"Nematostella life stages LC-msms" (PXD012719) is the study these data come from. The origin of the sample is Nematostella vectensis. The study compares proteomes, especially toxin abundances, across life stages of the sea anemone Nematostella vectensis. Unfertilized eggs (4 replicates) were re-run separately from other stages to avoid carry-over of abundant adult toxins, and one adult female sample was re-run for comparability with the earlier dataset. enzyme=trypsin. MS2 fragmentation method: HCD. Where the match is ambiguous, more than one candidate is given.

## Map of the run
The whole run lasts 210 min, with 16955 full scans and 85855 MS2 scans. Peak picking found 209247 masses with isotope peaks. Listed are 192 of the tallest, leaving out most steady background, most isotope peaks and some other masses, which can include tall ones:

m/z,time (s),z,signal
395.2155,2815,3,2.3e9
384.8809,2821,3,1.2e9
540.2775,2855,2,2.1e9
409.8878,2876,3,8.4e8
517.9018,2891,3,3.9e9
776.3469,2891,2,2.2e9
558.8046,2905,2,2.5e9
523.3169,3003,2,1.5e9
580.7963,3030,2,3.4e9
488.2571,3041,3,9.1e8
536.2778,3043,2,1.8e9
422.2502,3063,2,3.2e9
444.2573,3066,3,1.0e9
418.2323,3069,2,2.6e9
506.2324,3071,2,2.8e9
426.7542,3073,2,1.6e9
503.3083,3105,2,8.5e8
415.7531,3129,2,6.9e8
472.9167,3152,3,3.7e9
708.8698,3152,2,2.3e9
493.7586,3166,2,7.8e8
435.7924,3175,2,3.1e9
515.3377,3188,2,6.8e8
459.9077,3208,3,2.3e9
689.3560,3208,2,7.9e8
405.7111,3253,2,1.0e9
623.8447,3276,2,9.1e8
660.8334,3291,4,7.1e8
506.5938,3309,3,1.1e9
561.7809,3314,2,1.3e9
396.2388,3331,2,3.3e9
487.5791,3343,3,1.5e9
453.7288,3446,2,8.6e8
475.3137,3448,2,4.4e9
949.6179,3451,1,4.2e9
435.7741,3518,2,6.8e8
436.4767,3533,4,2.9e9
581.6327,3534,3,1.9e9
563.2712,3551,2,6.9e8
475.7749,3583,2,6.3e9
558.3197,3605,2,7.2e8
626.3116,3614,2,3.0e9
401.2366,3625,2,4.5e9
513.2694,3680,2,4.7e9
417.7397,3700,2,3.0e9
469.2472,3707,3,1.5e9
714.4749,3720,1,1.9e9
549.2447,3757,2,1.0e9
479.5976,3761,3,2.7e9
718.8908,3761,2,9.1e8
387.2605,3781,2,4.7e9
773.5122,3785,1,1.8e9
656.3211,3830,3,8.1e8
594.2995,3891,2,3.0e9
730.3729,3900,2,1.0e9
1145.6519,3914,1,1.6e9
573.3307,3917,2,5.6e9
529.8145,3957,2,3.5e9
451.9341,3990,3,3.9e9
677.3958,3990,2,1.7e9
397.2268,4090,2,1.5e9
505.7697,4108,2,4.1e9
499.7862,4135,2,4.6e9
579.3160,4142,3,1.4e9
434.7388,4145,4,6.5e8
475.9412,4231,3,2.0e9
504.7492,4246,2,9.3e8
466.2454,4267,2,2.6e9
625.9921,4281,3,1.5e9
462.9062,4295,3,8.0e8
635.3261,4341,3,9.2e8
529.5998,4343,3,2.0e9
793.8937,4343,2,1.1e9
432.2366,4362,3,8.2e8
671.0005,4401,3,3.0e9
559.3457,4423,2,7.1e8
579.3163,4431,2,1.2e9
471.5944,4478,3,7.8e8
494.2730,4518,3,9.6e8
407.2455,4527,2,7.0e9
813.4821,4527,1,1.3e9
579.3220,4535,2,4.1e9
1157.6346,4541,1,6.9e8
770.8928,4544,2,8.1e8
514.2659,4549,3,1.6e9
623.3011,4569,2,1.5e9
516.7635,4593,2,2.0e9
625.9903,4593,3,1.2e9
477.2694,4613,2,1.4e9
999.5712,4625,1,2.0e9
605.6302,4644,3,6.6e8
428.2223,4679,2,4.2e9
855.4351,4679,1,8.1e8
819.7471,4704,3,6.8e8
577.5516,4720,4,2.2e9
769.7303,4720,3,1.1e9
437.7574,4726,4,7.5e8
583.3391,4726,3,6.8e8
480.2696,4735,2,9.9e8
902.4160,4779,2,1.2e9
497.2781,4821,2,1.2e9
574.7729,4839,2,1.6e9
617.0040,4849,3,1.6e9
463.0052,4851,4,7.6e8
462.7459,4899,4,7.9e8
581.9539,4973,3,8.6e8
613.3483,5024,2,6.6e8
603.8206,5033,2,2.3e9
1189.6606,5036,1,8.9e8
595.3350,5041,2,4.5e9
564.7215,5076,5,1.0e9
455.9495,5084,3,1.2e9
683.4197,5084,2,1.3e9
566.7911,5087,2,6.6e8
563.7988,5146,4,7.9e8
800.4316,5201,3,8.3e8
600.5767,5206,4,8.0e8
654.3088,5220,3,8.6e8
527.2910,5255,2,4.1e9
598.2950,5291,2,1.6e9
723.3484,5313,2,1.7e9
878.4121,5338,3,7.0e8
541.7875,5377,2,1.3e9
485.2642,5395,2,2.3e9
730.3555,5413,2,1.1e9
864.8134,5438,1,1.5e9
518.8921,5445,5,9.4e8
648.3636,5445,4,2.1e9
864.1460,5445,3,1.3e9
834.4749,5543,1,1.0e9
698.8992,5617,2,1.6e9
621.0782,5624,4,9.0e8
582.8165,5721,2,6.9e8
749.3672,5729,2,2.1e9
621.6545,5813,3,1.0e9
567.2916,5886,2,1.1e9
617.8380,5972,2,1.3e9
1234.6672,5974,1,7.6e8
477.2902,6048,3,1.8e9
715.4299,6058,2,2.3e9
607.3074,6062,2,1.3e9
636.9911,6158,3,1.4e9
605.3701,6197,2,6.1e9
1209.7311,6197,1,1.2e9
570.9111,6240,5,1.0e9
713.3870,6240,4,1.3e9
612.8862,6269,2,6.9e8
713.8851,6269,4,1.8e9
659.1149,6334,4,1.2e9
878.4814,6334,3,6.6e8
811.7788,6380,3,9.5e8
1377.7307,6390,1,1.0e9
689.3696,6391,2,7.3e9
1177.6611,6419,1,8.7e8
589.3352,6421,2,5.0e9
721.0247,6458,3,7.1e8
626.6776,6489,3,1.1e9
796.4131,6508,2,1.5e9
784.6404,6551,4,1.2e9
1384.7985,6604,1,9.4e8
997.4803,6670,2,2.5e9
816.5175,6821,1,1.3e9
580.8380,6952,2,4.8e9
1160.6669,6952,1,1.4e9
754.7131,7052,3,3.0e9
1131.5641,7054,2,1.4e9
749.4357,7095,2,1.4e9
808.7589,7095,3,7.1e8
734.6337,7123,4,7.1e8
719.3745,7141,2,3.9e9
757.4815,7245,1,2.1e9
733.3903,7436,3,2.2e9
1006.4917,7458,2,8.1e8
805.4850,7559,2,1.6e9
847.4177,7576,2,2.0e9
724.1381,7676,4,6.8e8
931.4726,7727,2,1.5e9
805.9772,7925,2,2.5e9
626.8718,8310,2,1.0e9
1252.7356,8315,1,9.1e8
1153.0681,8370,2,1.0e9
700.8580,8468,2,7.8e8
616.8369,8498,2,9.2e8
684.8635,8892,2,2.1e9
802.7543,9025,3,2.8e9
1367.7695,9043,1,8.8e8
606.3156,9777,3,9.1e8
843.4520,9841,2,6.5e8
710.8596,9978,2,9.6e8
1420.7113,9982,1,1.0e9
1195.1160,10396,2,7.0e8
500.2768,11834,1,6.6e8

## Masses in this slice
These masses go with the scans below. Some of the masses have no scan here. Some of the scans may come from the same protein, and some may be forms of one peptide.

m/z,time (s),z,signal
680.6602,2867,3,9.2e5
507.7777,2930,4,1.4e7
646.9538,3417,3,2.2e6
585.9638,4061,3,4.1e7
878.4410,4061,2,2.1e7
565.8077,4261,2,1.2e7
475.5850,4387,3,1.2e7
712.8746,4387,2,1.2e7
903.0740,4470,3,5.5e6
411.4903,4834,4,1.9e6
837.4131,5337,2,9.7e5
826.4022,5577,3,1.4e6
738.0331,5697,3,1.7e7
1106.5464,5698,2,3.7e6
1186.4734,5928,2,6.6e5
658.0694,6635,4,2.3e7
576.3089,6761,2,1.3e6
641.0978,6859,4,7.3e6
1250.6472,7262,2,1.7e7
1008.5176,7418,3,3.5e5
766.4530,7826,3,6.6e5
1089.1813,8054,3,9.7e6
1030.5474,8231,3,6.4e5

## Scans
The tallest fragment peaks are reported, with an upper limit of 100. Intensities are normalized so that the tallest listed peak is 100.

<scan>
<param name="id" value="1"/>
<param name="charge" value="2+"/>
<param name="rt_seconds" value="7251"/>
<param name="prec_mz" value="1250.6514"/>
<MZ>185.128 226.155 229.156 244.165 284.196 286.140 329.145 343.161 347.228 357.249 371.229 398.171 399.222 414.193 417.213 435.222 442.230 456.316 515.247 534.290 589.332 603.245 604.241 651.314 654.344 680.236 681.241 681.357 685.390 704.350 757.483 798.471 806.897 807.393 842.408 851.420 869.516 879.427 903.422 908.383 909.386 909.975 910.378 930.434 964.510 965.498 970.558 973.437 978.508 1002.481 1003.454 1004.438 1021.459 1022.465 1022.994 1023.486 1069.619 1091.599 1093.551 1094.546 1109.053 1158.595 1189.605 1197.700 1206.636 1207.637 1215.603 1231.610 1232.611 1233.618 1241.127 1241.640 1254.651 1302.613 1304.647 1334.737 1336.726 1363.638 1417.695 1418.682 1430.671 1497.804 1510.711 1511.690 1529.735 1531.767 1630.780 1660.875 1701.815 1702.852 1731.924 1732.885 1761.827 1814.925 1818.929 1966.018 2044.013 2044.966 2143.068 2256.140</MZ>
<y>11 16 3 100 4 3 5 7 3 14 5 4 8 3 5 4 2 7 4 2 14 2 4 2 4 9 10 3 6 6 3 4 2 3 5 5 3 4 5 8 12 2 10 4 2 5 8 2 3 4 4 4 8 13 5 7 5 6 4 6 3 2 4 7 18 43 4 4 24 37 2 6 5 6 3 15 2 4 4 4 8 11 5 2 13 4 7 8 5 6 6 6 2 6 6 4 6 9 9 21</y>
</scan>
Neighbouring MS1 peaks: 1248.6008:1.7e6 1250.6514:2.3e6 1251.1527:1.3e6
Proposed peptide: IAVSYFSAYYHQVTALNDVIPK selected as M+1 (0.99)
From: VWFA domain-containing protein (NEMVEDRAFT_v1g198216, A7RJX9)
What each peak is:
185.128,b2+
226.155,y2-H2O+
244.165,y2+
284.196,b3+
329.145,internal NDV
343.161,internal LND
357.249,y3+
371.229,b4+
398.171,internal SYF
442.230,internal LNDV
456.316,y4+
534.290,b5+
681.357,b6+
685.390,y6+
798.471,y7+
806.897,b14-H2O++
807.393,b14-NH3++
842.408,b15-H2O++
851.420,b15++
869.516,y8+
909.975,y16++
970.558,y9+
1002.481,b9+
1069.619,y10+
1197.700,y11+
1241.127,precursor-H2O++
1241.640,precursor-NH3++
1302.613,b11+
1334.737,y12+
1430.671,b12+
1497.804,y13+
1529.735,b13+
1630.780,b14+
1660.875,y14+
1701.815,b15+
1731.924,y15+
1814.925,b16+
1818.929,y16+
1966.018,y17+
2044.013,b18+
2143.068,b19+
2256.140,b20+

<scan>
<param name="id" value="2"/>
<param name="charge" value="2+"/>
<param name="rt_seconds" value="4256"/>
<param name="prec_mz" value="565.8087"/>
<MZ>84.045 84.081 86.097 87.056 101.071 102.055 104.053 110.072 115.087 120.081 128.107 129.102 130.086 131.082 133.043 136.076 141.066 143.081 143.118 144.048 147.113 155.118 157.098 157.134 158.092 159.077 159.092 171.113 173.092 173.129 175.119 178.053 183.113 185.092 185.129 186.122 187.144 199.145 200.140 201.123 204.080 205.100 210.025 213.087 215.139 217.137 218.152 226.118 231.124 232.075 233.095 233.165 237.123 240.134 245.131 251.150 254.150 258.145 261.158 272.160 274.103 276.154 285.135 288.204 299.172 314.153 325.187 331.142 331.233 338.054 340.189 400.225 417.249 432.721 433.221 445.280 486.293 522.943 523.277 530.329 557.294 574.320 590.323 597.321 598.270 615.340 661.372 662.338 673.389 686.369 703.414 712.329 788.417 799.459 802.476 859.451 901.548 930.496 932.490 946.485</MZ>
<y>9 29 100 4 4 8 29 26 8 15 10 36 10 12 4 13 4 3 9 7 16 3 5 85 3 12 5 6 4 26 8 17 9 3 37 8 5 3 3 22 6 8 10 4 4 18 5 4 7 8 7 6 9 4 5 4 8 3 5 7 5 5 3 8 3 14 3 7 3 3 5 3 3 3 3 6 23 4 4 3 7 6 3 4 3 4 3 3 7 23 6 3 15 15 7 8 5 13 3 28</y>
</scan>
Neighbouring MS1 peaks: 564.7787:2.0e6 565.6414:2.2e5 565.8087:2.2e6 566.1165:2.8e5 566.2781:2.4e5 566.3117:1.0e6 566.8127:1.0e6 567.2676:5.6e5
Proposed peptide: ALSADVENLAK (0.99)
From: Uncharacterized protein (NEMVEDRAFT_v1g221291, A7T2A8)
What each peak is:
84.045,Imm-E-H2O
84.081,Imm-K-NH3
86.097,Imm-L/I
87.056,Imm-N
102.055,Imm-E
129.102,y1-H2O+
130.086,y1-NH3+
147.113,y1+
157.134,a2+
185.129,b2+
200.140,y2-H2O+
201.123,y2-NH3+
218.152,y2+
254.150,b3-H2O+
272.160,b3+
274.103,internal SAD
299.172,internal NLA
325.187,b4-H2O+
331.233,y3+
445.280,y4+
557.294,b6+
574.320,y5+
673.389,y6+
788.417,y7+
859.451,y8+
946.485,y9+

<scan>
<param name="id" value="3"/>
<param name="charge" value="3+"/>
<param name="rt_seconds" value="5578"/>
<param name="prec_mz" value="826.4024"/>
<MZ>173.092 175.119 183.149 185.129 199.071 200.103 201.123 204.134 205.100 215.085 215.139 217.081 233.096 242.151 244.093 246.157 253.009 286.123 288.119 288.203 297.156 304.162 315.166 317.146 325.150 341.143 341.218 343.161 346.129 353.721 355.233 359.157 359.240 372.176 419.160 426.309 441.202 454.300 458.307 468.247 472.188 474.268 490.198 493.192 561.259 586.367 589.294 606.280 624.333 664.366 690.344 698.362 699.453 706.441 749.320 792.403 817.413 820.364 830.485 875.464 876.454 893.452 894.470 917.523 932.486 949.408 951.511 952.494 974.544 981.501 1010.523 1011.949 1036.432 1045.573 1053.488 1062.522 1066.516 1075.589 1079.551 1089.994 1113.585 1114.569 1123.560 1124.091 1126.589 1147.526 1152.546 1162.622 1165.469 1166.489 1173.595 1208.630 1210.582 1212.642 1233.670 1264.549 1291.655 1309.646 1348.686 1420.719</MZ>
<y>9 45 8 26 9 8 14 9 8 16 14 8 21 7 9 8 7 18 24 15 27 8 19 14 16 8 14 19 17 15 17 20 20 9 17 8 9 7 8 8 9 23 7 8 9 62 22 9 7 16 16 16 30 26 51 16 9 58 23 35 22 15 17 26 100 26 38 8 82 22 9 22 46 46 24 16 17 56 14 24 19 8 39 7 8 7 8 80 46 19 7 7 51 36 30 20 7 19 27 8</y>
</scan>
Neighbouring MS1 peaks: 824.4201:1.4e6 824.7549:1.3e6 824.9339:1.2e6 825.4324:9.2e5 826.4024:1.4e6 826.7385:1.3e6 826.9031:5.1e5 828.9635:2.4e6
Proposed peptide: ALIGVTEADKDVVESEAC(cam)DAVER selected as M+1 (0.99)
From: Uncharacterized protein (NEMVEDRAFT_v1g221291, A7T2A8)
What each peak is:
175.119,y1+
185.129,b2+
288.119,internal SEA
304.162,y2+
315.166,internal ADK
355.233,b4+
359.157,internal DKD
426.309,a5+
454.300,b5+
474.268,y4+
589.294,y5+
749.320,y6+
820.364,y7+
949.408,y8+
1011.949,y18++
1036.432,y9+
1089.994,y20++
1113.585,b11+
1165.469,y10+
1212.642,b12+
1264.549,y11+

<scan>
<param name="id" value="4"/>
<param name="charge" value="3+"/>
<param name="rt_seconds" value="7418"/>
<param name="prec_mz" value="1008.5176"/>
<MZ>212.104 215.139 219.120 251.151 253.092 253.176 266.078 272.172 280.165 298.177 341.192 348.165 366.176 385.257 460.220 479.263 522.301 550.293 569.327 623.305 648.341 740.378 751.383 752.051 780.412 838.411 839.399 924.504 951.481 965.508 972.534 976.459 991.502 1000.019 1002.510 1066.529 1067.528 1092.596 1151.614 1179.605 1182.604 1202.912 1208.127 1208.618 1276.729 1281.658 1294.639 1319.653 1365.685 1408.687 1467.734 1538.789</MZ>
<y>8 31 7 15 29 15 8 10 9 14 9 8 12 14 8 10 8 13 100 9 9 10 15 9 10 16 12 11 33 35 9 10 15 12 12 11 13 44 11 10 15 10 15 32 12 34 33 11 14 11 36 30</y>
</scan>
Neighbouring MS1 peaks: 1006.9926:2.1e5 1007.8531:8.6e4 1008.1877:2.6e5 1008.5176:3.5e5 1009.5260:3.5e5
Proposed peptide: TIMNFPNKLEGLANLADLDLSHNDLPR selected as M+2 (0.40) / TIMNFPN(deam)KLEGLANLADLDLSHNDLPR selected as M+1 (0.20) / TIMNFPNKLEGLAN(deam)LADLDLSHNDLPR selected as M+1 (0.15) / TIMN(deam)FPNKLEGLANLADLDLSHNDLPR selected as M+1 (0.10)
A deamidated peptide is hard to tell from a heavier isotope of the unmodified one.
From: Gelsolin-like domain-containing protein (NEMVEDRAFT_v1g192951, A7SS67)
What each peak is under the best match:
215.139,b2+
272.172,y2+
385.257,y3+
460.220,b4+
751.383,y6+
838.411,y7+
1066.529,y9+
1067.528,y9+ isotope
1179.605,y10+
1208.127,y22++
1208.618,y22++ isotope
1281.658,y23++
1294.639,y11+
1365.685,y12+

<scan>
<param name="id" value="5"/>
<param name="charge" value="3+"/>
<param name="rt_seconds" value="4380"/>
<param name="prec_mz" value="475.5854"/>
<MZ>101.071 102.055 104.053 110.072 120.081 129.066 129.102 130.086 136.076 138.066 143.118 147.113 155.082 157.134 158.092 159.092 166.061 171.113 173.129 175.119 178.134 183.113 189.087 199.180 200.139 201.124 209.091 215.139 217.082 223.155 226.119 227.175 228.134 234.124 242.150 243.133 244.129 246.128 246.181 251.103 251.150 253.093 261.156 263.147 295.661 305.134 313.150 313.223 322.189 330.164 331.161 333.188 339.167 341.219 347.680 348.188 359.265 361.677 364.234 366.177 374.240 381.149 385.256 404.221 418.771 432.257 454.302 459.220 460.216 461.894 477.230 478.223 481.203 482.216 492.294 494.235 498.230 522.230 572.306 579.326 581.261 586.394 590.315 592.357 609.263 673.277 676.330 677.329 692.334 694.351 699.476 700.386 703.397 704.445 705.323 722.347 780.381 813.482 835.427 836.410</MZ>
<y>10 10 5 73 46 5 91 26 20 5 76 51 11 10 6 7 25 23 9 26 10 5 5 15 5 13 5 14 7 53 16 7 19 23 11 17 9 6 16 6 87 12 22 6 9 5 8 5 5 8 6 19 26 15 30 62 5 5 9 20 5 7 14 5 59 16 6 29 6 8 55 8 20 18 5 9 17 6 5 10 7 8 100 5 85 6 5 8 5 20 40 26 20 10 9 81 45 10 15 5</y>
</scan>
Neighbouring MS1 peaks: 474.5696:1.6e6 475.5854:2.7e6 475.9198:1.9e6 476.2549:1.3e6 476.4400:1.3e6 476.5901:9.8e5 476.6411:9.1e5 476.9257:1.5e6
Proposed peptide: DLHDQLLLESNK (0.99)
From: Uncharacterized protein (NEMVEDRAFT_v1g93924, A7RUG0)
What each peak is:
101.071,Imm-Q
102.055,Imm-E
110.072,Imm-H
129.102,y1-H2O+
130.086,y1-NH3+
147.113,y1+
201.124,a2+
244.129,y2-NH3+
261.156,y2+
295.661,y5++
305.134,b5++
330.164,internal LES
331.161,y3-NH3+
348.188,y3+
361.677,b6++
366.177,b3+
381.149,internal HDQ
459.220,y4-H2O+
477.230,y4+
481.203,b4+
494.235,internal LHDQ
572.306,y5-H2O+
590.315,y5+
609.263,b5+
694.351,a6+
703.397,y6+
705.323,b6-NH3+
722.347,b6+
835.427,b7+

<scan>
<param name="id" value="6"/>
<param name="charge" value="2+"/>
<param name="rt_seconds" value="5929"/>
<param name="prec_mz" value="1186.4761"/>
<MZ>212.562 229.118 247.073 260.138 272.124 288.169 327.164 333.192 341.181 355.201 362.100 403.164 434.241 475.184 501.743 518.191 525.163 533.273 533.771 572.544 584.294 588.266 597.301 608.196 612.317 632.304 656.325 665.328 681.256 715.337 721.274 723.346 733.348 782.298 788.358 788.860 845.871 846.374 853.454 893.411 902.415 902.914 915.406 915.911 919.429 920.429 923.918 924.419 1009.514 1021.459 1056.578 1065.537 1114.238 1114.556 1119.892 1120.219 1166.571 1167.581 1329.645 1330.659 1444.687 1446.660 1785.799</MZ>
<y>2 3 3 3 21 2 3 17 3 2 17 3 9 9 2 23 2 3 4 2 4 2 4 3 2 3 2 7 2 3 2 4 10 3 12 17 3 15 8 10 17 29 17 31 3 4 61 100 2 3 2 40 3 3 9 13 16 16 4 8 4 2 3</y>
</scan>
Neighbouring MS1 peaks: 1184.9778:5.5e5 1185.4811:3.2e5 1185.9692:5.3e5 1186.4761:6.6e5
Proposed peptide: unidentified

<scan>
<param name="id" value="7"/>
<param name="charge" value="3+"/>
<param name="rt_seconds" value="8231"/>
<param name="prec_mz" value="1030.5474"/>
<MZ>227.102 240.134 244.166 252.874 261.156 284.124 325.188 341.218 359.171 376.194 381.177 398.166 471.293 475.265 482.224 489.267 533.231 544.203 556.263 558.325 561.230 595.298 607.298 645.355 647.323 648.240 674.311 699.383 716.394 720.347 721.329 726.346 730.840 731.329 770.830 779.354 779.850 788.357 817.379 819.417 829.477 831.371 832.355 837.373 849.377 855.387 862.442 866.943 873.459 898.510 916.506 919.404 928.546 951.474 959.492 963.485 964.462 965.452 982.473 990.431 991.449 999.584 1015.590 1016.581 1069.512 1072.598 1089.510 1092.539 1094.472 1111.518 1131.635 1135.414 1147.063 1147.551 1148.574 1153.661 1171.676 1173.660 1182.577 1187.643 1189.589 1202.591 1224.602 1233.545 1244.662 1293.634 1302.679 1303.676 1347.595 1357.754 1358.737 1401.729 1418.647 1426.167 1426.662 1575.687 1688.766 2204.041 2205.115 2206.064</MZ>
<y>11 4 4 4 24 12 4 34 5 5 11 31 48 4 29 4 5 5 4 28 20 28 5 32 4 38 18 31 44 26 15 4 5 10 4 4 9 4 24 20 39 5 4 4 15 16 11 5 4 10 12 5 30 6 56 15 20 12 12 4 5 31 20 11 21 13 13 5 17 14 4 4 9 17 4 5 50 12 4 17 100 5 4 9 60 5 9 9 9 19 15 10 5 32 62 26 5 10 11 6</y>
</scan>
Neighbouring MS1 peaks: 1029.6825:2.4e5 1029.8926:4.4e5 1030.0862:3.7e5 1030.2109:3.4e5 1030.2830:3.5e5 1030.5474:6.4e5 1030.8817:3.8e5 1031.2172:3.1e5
Proposed peptide: EKGIEIFVVGVPGENYLGGMAVLASSPINK selected as M+1 (0.75) / EKGIEIFVVGVPGEN(deam)YLGGMAVLASSPINK (0.25)
A deamidated peptide is hard to tell from a heavier isotope of the unmodified one.
From: VWFA domain-containing protein (NEMVEDRAFT_v1g198216, A7RJX9)
What each peak is under the best match:
240.134,b2-H2O+
261.156,y2+
284.124,internal PGE
325.188,internal PIN
398.166,internal PGEN
471.293,y4+
489.267,internal EIFV
558.325,y5+
561.230,internal PGENY
645.355,y6+
674.311,internal PGENYL
716.394,y7+
829.477,y8+
873.459,y17-H2O++
898.510,b8-H2O+
916.506,b8+
928.546,y9+
959.492,y19++
999.584,y10+
1015.590,b9+
1072.598,b10+
1153.661,b11-H2O+
1171.676,b11+
1187.643,y12+
1244.662,y13+
1357.754,y14+

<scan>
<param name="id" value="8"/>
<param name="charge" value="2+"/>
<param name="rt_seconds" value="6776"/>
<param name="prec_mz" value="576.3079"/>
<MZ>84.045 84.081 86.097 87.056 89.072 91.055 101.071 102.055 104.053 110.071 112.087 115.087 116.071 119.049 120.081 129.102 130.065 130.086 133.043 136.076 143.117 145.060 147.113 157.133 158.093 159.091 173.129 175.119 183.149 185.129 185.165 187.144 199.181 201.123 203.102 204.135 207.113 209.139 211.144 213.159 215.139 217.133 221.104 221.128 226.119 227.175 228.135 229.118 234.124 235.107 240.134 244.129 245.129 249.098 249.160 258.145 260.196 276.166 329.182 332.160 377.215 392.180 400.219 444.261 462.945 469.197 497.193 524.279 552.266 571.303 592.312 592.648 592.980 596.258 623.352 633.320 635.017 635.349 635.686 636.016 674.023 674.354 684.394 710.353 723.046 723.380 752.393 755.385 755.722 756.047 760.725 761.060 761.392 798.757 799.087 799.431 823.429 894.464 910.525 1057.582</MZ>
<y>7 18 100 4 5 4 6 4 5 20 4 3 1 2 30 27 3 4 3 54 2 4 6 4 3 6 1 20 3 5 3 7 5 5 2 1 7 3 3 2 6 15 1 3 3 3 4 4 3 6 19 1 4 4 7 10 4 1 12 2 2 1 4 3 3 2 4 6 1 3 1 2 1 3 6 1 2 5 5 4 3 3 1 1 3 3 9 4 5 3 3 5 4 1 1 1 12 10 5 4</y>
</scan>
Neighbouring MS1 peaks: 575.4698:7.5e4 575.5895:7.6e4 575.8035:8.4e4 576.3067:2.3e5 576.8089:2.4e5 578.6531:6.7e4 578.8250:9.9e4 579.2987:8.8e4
Proposed peptide: (carb)-TLAAEVFTTR (0.90)
From: VWFA domain-containing protein (NEMVEDRAFT_v1g198216, A7RJX9)
What each peak is:
84.045,Imm-E-H2O
86.097,Imm-L/I
102.055,Imm-E
112.087,Imm-R-NH3
120.081,Imm-F
145.060,b1+
158.093,y1-NH3+
175.119,y1+
240.134,b2-H2O+
258.145,b2+
276.166,y2+
329.182,b3+
377.215,y3+
400.219,b4+
524.279,y4+
623.352,y5+
752.393,y6+
823.429,y7+
894.464,y8+

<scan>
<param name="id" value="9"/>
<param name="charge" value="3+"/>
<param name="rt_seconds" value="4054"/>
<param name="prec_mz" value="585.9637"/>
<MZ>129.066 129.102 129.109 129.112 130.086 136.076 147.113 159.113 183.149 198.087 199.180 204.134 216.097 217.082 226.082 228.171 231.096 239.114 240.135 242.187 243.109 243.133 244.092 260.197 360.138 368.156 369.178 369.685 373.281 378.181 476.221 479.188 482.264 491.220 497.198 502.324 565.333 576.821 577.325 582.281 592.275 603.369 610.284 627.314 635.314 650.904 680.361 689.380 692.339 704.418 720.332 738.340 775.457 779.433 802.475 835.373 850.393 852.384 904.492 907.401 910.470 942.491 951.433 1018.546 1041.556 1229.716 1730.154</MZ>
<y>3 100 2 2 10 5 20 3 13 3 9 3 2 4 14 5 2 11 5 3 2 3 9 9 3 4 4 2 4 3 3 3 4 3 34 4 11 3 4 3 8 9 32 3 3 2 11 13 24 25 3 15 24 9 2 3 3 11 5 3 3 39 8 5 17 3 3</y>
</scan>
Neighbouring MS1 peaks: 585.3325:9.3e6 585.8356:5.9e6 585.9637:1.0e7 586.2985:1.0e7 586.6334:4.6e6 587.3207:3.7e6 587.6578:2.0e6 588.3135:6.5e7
Proposed peptide: HTEEIQNEATTELLK (0.99)
From: Gamma-interferon-inducible lysosomal thiol reductase (NEMVEDRAFT_v1g246231, A7SMR3)
What each peak is:
129.102,y1-H2O+
130.086,y1-NH3+
147.113,y1+
239.114,b2+
242.187,y2-H2O+
260.197,y2+
360.138,internal TEE
368.156,b3+
373.281,y3+
479.188,b4-H2O+
491.220,b8++
497.198,b4+
502.324,y4+
592.275,b5-H2O+
603.369,y5+
610.284,b5+
704.418,y6+
720.332,b6-H2O+
738.340,b6+
775.457,y7+
852.384,b7+
904.492,y8+
1018.546,y9+

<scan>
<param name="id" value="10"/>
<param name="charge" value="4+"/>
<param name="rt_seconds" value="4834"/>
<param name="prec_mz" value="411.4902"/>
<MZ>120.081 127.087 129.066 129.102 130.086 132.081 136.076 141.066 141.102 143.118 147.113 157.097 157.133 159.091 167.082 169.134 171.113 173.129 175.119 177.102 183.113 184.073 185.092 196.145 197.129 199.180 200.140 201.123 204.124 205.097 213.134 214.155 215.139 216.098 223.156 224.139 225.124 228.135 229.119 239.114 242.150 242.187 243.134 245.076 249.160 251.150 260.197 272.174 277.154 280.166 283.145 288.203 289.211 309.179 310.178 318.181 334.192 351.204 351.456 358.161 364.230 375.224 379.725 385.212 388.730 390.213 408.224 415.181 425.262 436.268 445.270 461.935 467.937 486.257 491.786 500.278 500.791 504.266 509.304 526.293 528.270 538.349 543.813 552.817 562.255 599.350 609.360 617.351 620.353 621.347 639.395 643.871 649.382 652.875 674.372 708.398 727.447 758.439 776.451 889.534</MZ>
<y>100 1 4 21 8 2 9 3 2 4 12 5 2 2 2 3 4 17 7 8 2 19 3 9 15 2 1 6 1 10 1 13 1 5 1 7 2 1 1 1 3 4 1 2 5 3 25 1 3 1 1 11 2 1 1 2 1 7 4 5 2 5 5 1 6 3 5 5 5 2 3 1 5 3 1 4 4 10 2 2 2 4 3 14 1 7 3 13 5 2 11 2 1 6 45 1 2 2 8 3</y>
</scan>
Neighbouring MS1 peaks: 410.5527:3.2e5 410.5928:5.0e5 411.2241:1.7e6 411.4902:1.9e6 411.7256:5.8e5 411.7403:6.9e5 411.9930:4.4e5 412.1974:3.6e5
Proposed peptide: QLPSLSQLHTLHLR (0.99)
From: Gelsolin-like domain-containing protein (NEMVEDRAFT_v1g192951, A7SS67)
What each peak is:
175.119,y1+
213.134,y3++
214.155,a2+
224.139,b2-H2O+
225.124,b2-NH3+
242.150,b2+
288.203,y2+
351.204,y12++++
351.456,y12++++ isotope
379.725,y6-H2O++
388.730,y6++
408.224,b4-H2O+
425.262,y3+
436.268,y7-H2O++
445.270,y7++
467.937,y12+++
500.791,y8-NH3++
509.304,y8++
538.349,y4+
543.813,y9-H2O++
552.817,y9++
609.360,y10++
639.395,y5+
643.871,y11-H2O++
652.875,y11++
758.439,y6-H2O+
776.451,y6+
889.534,y7+

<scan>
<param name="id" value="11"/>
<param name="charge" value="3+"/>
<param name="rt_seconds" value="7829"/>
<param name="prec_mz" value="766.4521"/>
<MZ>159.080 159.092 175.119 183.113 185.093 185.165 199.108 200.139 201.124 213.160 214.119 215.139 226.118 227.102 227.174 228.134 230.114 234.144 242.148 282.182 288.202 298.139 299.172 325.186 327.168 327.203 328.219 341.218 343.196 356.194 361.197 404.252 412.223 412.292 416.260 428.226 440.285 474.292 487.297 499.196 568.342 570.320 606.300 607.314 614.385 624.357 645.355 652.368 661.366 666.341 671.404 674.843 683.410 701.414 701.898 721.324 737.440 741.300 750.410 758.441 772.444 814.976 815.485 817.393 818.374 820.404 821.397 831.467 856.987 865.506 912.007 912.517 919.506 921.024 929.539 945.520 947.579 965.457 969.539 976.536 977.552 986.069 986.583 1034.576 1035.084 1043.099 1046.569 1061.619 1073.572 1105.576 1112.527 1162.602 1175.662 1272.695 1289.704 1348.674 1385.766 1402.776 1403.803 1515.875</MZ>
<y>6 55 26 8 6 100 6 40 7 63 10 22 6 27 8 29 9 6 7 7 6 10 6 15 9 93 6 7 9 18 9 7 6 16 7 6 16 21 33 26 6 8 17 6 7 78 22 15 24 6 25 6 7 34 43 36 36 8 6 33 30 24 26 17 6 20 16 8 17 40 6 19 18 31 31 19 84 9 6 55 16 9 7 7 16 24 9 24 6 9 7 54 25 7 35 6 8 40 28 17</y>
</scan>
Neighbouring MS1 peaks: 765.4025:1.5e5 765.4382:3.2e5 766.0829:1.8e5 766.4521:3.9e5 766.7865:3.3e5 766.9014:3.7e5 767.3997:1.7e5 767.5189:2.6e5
Proposed peptide: LVNLQTLILNNNPLLHAQLR (0.99)
From: Gelsolin-like domain-containing protein (NEMVEDRAFT_v1g192951, A7SS67)
What each peak is:
175.119,y1+
185.165,a2+
200.139,internal NL-CO
213.160,b2+
214.119,internal VN
215.139,internal TL
227.174,internal LI
228.134,internal NL
230.114,internal QT
242.148,internal LQ
288.202,y2+
325.186,internal NPL
327.203,b3+
341.218,internal ILN
343.196,internal LQT
356.194,internal NLQ
412.292,a4+
416.260,y3+
440.285,b4+
474.292,y8++
487.297,y4+
568.342,b5+
624.357,y5+
645.355,y11++
652.368,b6-NH3+
701.898,y12++
737.440,y6+
758.441,y13++
814.976,y14++
856.987,y15-NH3++
865.506,y15++
921.024,y16-NH3++
929.539,y16++
947.579,y8+
986.069,y17++
1034.576,y18-NH3++
1035.084,y18-NH3++ isotope
1043.099,y18++
1061.619,y9+
1175.662,y10+
1289.704,y11+
1385.766,y12-NH3+
1402.776,y12+
1515.875,y13+
Probable co-eluting peptide: ALWGEGFAGALVWR, 2+, precursor 766.90. Ions: y2+ 361.197, b4+ 428.226, y7+ 772.444, y8+ 919.506, y9+ 976.536, y10+ 1105.576, y11+ 1162.602, y12+ 1348.674

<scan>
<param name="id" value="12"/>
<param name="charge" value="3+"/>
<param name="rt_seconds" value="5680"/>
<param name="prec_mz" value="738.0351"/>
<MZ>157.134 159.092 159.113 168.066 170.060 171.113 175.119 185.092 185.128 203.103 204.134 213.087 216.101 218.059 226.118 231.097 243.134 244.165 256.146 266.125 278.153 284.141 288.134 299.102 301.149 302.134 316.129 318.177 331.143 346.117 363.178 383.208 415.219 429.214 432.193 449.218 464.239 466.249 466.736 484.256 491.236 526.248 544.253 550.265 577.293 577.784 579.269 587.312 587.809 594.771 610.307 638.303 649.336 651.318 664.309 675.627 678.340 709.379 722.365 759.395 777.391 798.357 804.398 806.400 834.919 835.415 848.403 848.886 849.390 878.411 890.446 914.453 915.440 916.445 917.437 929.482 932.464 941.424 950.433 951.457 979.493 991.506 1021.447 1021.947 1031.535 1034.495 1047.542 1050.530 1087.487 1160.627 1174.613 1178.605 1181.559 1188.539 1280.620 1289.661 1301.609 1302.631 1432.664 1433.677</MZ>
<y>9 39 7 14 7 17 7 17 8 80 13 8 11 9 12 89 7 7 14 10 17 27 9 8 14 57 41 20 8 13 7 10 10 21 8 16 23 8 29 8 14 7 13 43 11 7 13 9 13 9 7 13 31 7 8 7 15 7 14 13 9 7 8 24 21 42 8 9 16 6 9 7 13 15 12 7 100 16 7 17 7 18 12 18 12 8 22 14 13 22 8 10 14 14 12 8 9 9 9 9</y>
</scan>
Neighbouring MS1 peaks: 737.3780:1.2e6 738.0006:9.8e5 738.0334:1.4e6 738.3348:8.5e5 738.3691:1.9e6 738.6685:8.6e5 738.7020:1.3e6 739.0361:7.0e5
Proposed peptide: TEALEPQHQFVPWVTMNGK (0.99)
From: Gamma-interferon-inducible lysosomal thiol reductase (NEMVEDRAFT_v1g246231, A7SMR3)
What each peak is:
157.134,internal AL-CO
159.092,Imm-W
185.128,internal AL
203.103,a2+
204.134,y2+
213.087,b2-H2O+
226.118,internal PQ
231.097,b2+
243.134,internal LE
256.146,internal PW-CO
266.125,internal QH
284.141,internal PW
301.149,y3-NH3+
302.134,b3+
318.177,y3+
363.178,internal PQH
383.208,internal VPW
415.219,b4+
432.193,y4-NH3+
449.218,y4+
466.736,y8++
484.256,internal PWVT
491.236,internal PQHQ
526.248,b5-H2O+
550.265,y5+
638.303,internal PQHQF
649.336,y6+
722.365,y12++
777.391,y13-H2O++
834.919,y14++
835.415,y7+
914.453,y8-H2O+
915.440,y8-NH3+
916.445,y8-NH3+ isotope
932.464,y8+
991.506,y17++
1031.535,y9+
1034.495,b9+
1178.605,y10+
1181.559,b10+
1280.620,b11+

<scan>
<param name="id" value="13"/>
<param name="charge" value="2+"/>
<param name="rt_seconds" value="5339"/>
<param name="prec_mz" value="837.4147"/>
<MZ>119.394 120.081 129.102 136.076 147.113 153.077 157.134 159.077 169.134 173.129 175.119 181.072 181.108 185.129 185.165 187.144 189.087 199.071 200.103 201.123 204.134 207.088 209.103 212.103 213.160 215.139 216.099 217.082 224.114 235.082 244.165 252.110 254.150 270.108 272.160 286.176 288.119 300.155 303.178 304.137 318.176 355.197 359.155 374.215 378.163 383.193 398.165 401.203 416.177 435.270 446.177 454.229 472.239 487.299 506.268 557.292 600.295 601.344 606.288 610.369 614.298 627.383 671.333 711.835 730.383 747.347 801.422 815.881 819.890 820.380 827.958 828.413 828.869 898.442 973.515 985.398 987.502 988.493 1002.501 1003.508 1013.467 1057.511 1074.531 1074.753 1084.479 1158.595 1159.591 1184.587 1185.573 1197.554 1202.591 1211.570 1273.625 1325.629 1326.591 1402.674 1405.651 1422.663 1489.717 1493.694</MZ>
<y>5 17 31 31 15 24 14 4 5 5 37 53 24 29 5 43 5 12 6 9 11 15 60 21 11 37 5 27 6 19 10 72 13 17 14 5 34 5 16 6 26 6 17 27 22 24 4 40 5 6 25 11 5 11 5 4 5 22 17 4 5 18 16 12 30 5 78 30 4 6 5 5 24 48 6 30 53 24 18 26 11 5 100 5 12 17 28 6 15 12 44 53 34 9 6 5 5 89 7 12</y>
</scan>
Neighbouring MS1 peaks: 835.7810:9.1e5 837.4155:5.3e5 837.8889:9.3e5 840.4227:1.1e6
Proposed peptide: LASEAQSWAENLAQR (0.99)
From: SCP domain-containing protein (NEMVEDRAFT_v1g65994, A7RHM8)
What each peak is:
157.134,a2+
175.119,y1+
185.129,b2+
244.165,a3+
254.150,b3-H2O+
270.108,internal ASE-H2O
272.160,b3+
288.119,internal ASE
303.178,y2+
359.155,internal ASEA
374.215,y3+
383.193,b4-H2O+
401.203,b4+
416.177,internal SEAQ
454.229,b5-H2O+
472.239,b5+
487.299,y4+
600.295,b6+
601.344,y5+
730.383,y6+
801.422,y7+
828.413,precursor-H2O++
987.502,y8+
1057.511,y9-NH3+
1074.531,y9+
1184.587,y10-H2O+
1185.573,y10-NH3+
1202.591,y10+
1273.625,y11+
1402.674,y12+
1489.717,y13+

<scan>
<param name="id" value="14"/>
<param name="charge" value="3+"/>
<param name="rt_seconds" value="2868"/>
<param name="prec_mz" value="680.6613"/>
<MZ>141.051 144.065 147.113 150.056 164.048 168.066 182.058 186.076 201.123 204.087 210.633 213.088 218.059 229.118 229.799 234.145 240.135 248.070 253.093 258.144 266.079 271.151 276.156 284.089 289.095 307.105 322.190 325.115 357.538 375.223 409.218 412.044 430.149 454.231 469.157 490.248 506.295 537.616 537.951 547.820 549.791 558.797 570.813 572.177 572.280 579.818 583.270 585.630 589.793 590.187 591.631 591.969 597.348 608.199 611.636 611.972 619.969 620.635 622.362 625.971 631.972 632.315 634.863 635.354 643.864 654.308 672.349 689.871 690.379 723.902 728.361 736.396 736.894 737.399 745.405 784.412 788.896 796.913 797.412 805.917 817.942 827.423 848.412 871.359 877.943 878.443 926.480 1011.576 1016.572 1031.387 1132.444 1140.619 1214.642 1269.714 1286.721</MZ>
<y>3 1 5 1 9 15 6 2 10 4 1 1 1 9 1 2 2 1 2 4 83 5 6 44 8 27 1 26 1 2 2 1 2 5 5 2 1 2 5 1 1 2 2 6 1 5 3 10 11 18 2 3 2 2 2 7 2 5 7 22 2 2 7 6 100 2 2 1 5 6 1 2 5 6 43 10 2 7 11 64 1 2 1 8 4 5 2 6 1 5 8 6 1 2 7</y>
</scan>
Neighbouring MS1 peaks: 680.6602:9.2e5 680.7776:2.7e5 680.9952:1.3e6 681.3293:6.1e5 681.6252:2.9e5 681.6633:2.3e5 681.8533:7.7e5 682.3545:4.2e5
Proposed peptide: LSMYKIC(cam)AAC(cam)LHWGNSK selected as M+1 (0.25)
From: Uncharacterized protein (NEMVEDRAFT_v1g93924, A7RUG0), if the peptide is right
What each peak is:
147.113,y1+
201.123,b2+
234.145,y2+
572.280,y10++
728.361,y6+
736.396,b6+
737.399,b6+ isotope
878.443,b7-H2O+

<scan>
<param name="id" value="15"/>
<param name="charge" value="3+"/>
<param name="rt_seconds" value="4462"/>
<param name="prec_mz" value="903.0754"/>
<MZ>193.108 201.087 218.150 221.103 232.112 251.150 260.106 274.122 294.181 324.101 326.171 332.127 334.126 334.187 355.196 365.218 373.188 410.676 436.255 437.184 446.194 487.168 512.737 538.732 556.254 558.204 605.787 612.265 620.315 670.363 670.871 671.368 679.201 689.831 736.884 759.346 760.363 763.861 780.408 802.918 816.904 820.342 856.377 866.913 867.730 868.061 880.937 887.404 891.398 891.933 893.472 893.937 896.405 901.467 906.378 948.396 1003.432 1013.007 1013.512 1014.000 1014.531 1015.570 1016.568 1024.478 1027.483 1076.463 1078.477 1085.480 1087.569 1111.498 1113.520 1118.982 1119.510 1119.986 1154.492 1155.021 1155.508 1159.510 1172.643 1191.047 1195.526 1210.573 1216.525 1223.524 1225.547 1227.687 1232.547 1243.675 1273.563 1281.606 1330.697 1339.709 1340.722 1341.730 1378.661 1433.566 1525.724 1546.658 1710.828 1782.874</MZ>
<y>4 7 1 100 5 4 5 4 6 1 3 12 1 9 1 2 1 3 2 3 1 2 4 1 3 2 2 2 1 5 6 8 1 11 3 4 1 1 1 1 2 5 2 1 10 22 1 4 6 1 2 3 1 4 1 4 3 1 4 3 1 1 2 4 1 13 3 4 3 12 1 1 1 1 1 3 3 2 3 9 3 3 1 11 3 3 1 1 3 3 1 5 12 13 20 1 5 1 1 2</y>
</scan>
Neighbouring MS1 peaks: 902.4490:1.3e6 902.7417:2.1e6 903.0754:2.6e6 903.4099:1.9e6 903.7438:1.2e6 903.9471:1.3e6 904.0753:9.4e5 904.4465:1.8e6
Proposed peptide: unidentified

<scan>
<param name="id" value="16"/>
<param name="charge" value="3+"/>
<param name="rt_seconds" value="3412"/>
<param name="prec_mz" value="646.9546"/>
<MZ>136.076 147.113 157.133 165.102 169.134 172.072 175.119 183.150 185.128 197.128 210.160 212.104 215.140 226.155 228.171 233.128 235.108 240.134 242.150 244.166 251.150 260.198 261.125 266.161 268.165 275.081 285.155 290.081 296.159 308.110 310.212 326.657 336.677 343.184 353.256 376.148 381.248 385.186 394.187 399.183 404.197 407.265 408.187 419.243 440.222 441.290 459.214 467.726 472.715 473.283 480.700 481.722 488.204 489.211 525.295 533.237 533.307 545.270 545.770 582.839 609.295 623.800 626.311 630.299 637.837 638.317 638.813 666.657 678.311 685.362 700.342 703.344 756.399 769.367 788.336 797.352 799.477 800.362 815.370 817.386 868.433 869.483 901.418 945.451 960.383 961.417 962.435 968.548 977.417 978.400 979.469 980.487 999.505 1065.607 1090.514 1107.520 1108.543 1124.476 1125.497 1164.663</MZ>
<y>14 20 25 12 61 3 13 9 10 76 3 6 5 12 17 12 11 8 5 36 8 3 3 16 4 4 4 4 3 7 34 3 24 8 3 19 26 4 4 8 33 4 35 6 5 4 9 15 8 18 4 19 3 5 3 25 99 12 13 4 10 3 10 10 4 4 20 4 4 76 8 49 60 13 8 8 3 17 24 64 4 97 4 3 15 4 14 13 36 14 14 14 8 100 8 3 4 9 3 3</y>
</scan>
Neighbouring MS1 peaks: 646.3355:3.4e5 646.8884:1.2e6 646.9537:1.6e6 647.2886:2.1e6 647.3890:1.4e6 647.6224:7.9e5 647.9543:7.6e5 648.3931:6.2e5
Proposed peptide: unidentified

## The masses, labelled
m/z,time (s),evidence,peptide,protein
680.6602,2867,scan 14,LSMYKIC(cam)AAC(cam)LHWGNSK selected as M+1 (only a guess),"Uncharacterized protein (A7RUG0), if the peptide is right"
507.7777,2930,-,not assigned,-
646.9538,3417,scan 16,not assigned,-
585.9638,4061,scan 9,HTEEIQNEATTELLK,Gamma-interferon-inducible lysosomal thiol reductase (A7SMR3)
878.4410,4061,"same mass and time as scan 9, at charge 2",HTEEIQNEATTELLK,Gamma-interferon-inducible lysosomal thiol reductase (A7SMR3)
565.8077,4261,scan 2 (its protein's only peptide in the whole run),ALSADVENLAK,Uncharacterized protein (A7T2A8) (rests on one peptide)
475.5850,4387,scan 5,DLHDQLLLESNK,Uncharacterized protein (A7RUG0)
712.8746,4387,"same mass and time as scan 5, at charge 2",DLHDQLLLESNK,Uncharacterized protein (A7RUG0)
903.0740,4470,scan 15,not assigned,-
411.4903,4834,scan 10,QLPSLSQLHTLHLR,Gelsolin-like domain-containing protein (A7SS67)
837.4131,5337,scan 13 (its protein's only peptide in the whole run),LASEAQSWAENLAQR,SCP domain-containing protein (A7RHM8) (rests on one peptide)
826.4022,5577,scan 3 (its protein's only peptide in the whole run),ALIGVTEADKDVVESEAC(cam)DAVER selected as M+1,Uncharacterized protein (A7T2A8) (rests on one peptide)
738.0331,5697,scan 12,TEALEPQHQFVPWVTMNGK,Gamma-interferon-inducible lysosomal thiol reductase (A7SMR3)
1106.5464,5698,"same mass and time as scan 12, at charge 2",TEALEPQHQFVPWVTMNGK,Gamma-interferon-inducible lysosomal thiol reductase (A7SMR3)
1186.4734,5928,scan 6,not assigned,-
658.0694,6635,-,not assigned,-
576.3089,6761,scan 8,(carb)-TLAAEVFTTR,VWFA domain-containing protein (A7RJX9)
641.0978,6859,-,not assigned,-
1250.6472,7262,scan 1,IAVSYFSAYYHQVTALNDVIPK selected as M+1,VWFA domain-containing protein (A7RJX9)
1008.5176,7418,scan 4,TIMNFPNKLEGLANLADLDLSHNDLPR selected as M+2 (uncertain),Gelsolin-like domain-containing protein (A7SS67)
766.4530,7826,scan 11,LVNLQTLILNNNPLLHAQLR,Gelsolin-like domain-containing protein (A7SS67)
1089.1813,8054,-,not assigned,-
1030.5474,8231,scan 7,EKGIEIFVVGVPGENYLGGMAVLASSPINK selected as M+1 (uncertain),VWFA domain-containing protein (A7RJX9)

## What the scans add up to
- Scans 1, 7 and 8: 3 peptides of VWFA domain-containing protein (NEMVEDRAFT_v1g198216, A7RJX9). These scans cover residues 71-92, 117-126 and 185-214 of its 245 residues.
- Scans 2 and 3: 2 peptides of Uncharacterized protein (NEMVEDRAFT_v1g221291, A7T2A8). These scans cover residues 241-263 and 703-713 of its 1459 residues.
- Scans 4, 10 and 11: 3 peptides of Gelsolin-like domain-containing protein (NEMVEDRAFT_v1g192951, A7SS67). These scans cover residues 142-175 and 180-206 of its 899 residues.
- Scans 9 and 12: 2 peptides of Gamma-interferon-inducible lysosomal thiol reductase (NEMVEDRAFT_v1g246231, A7SMR3). These scans cover residues 162-195 of its 224 residues.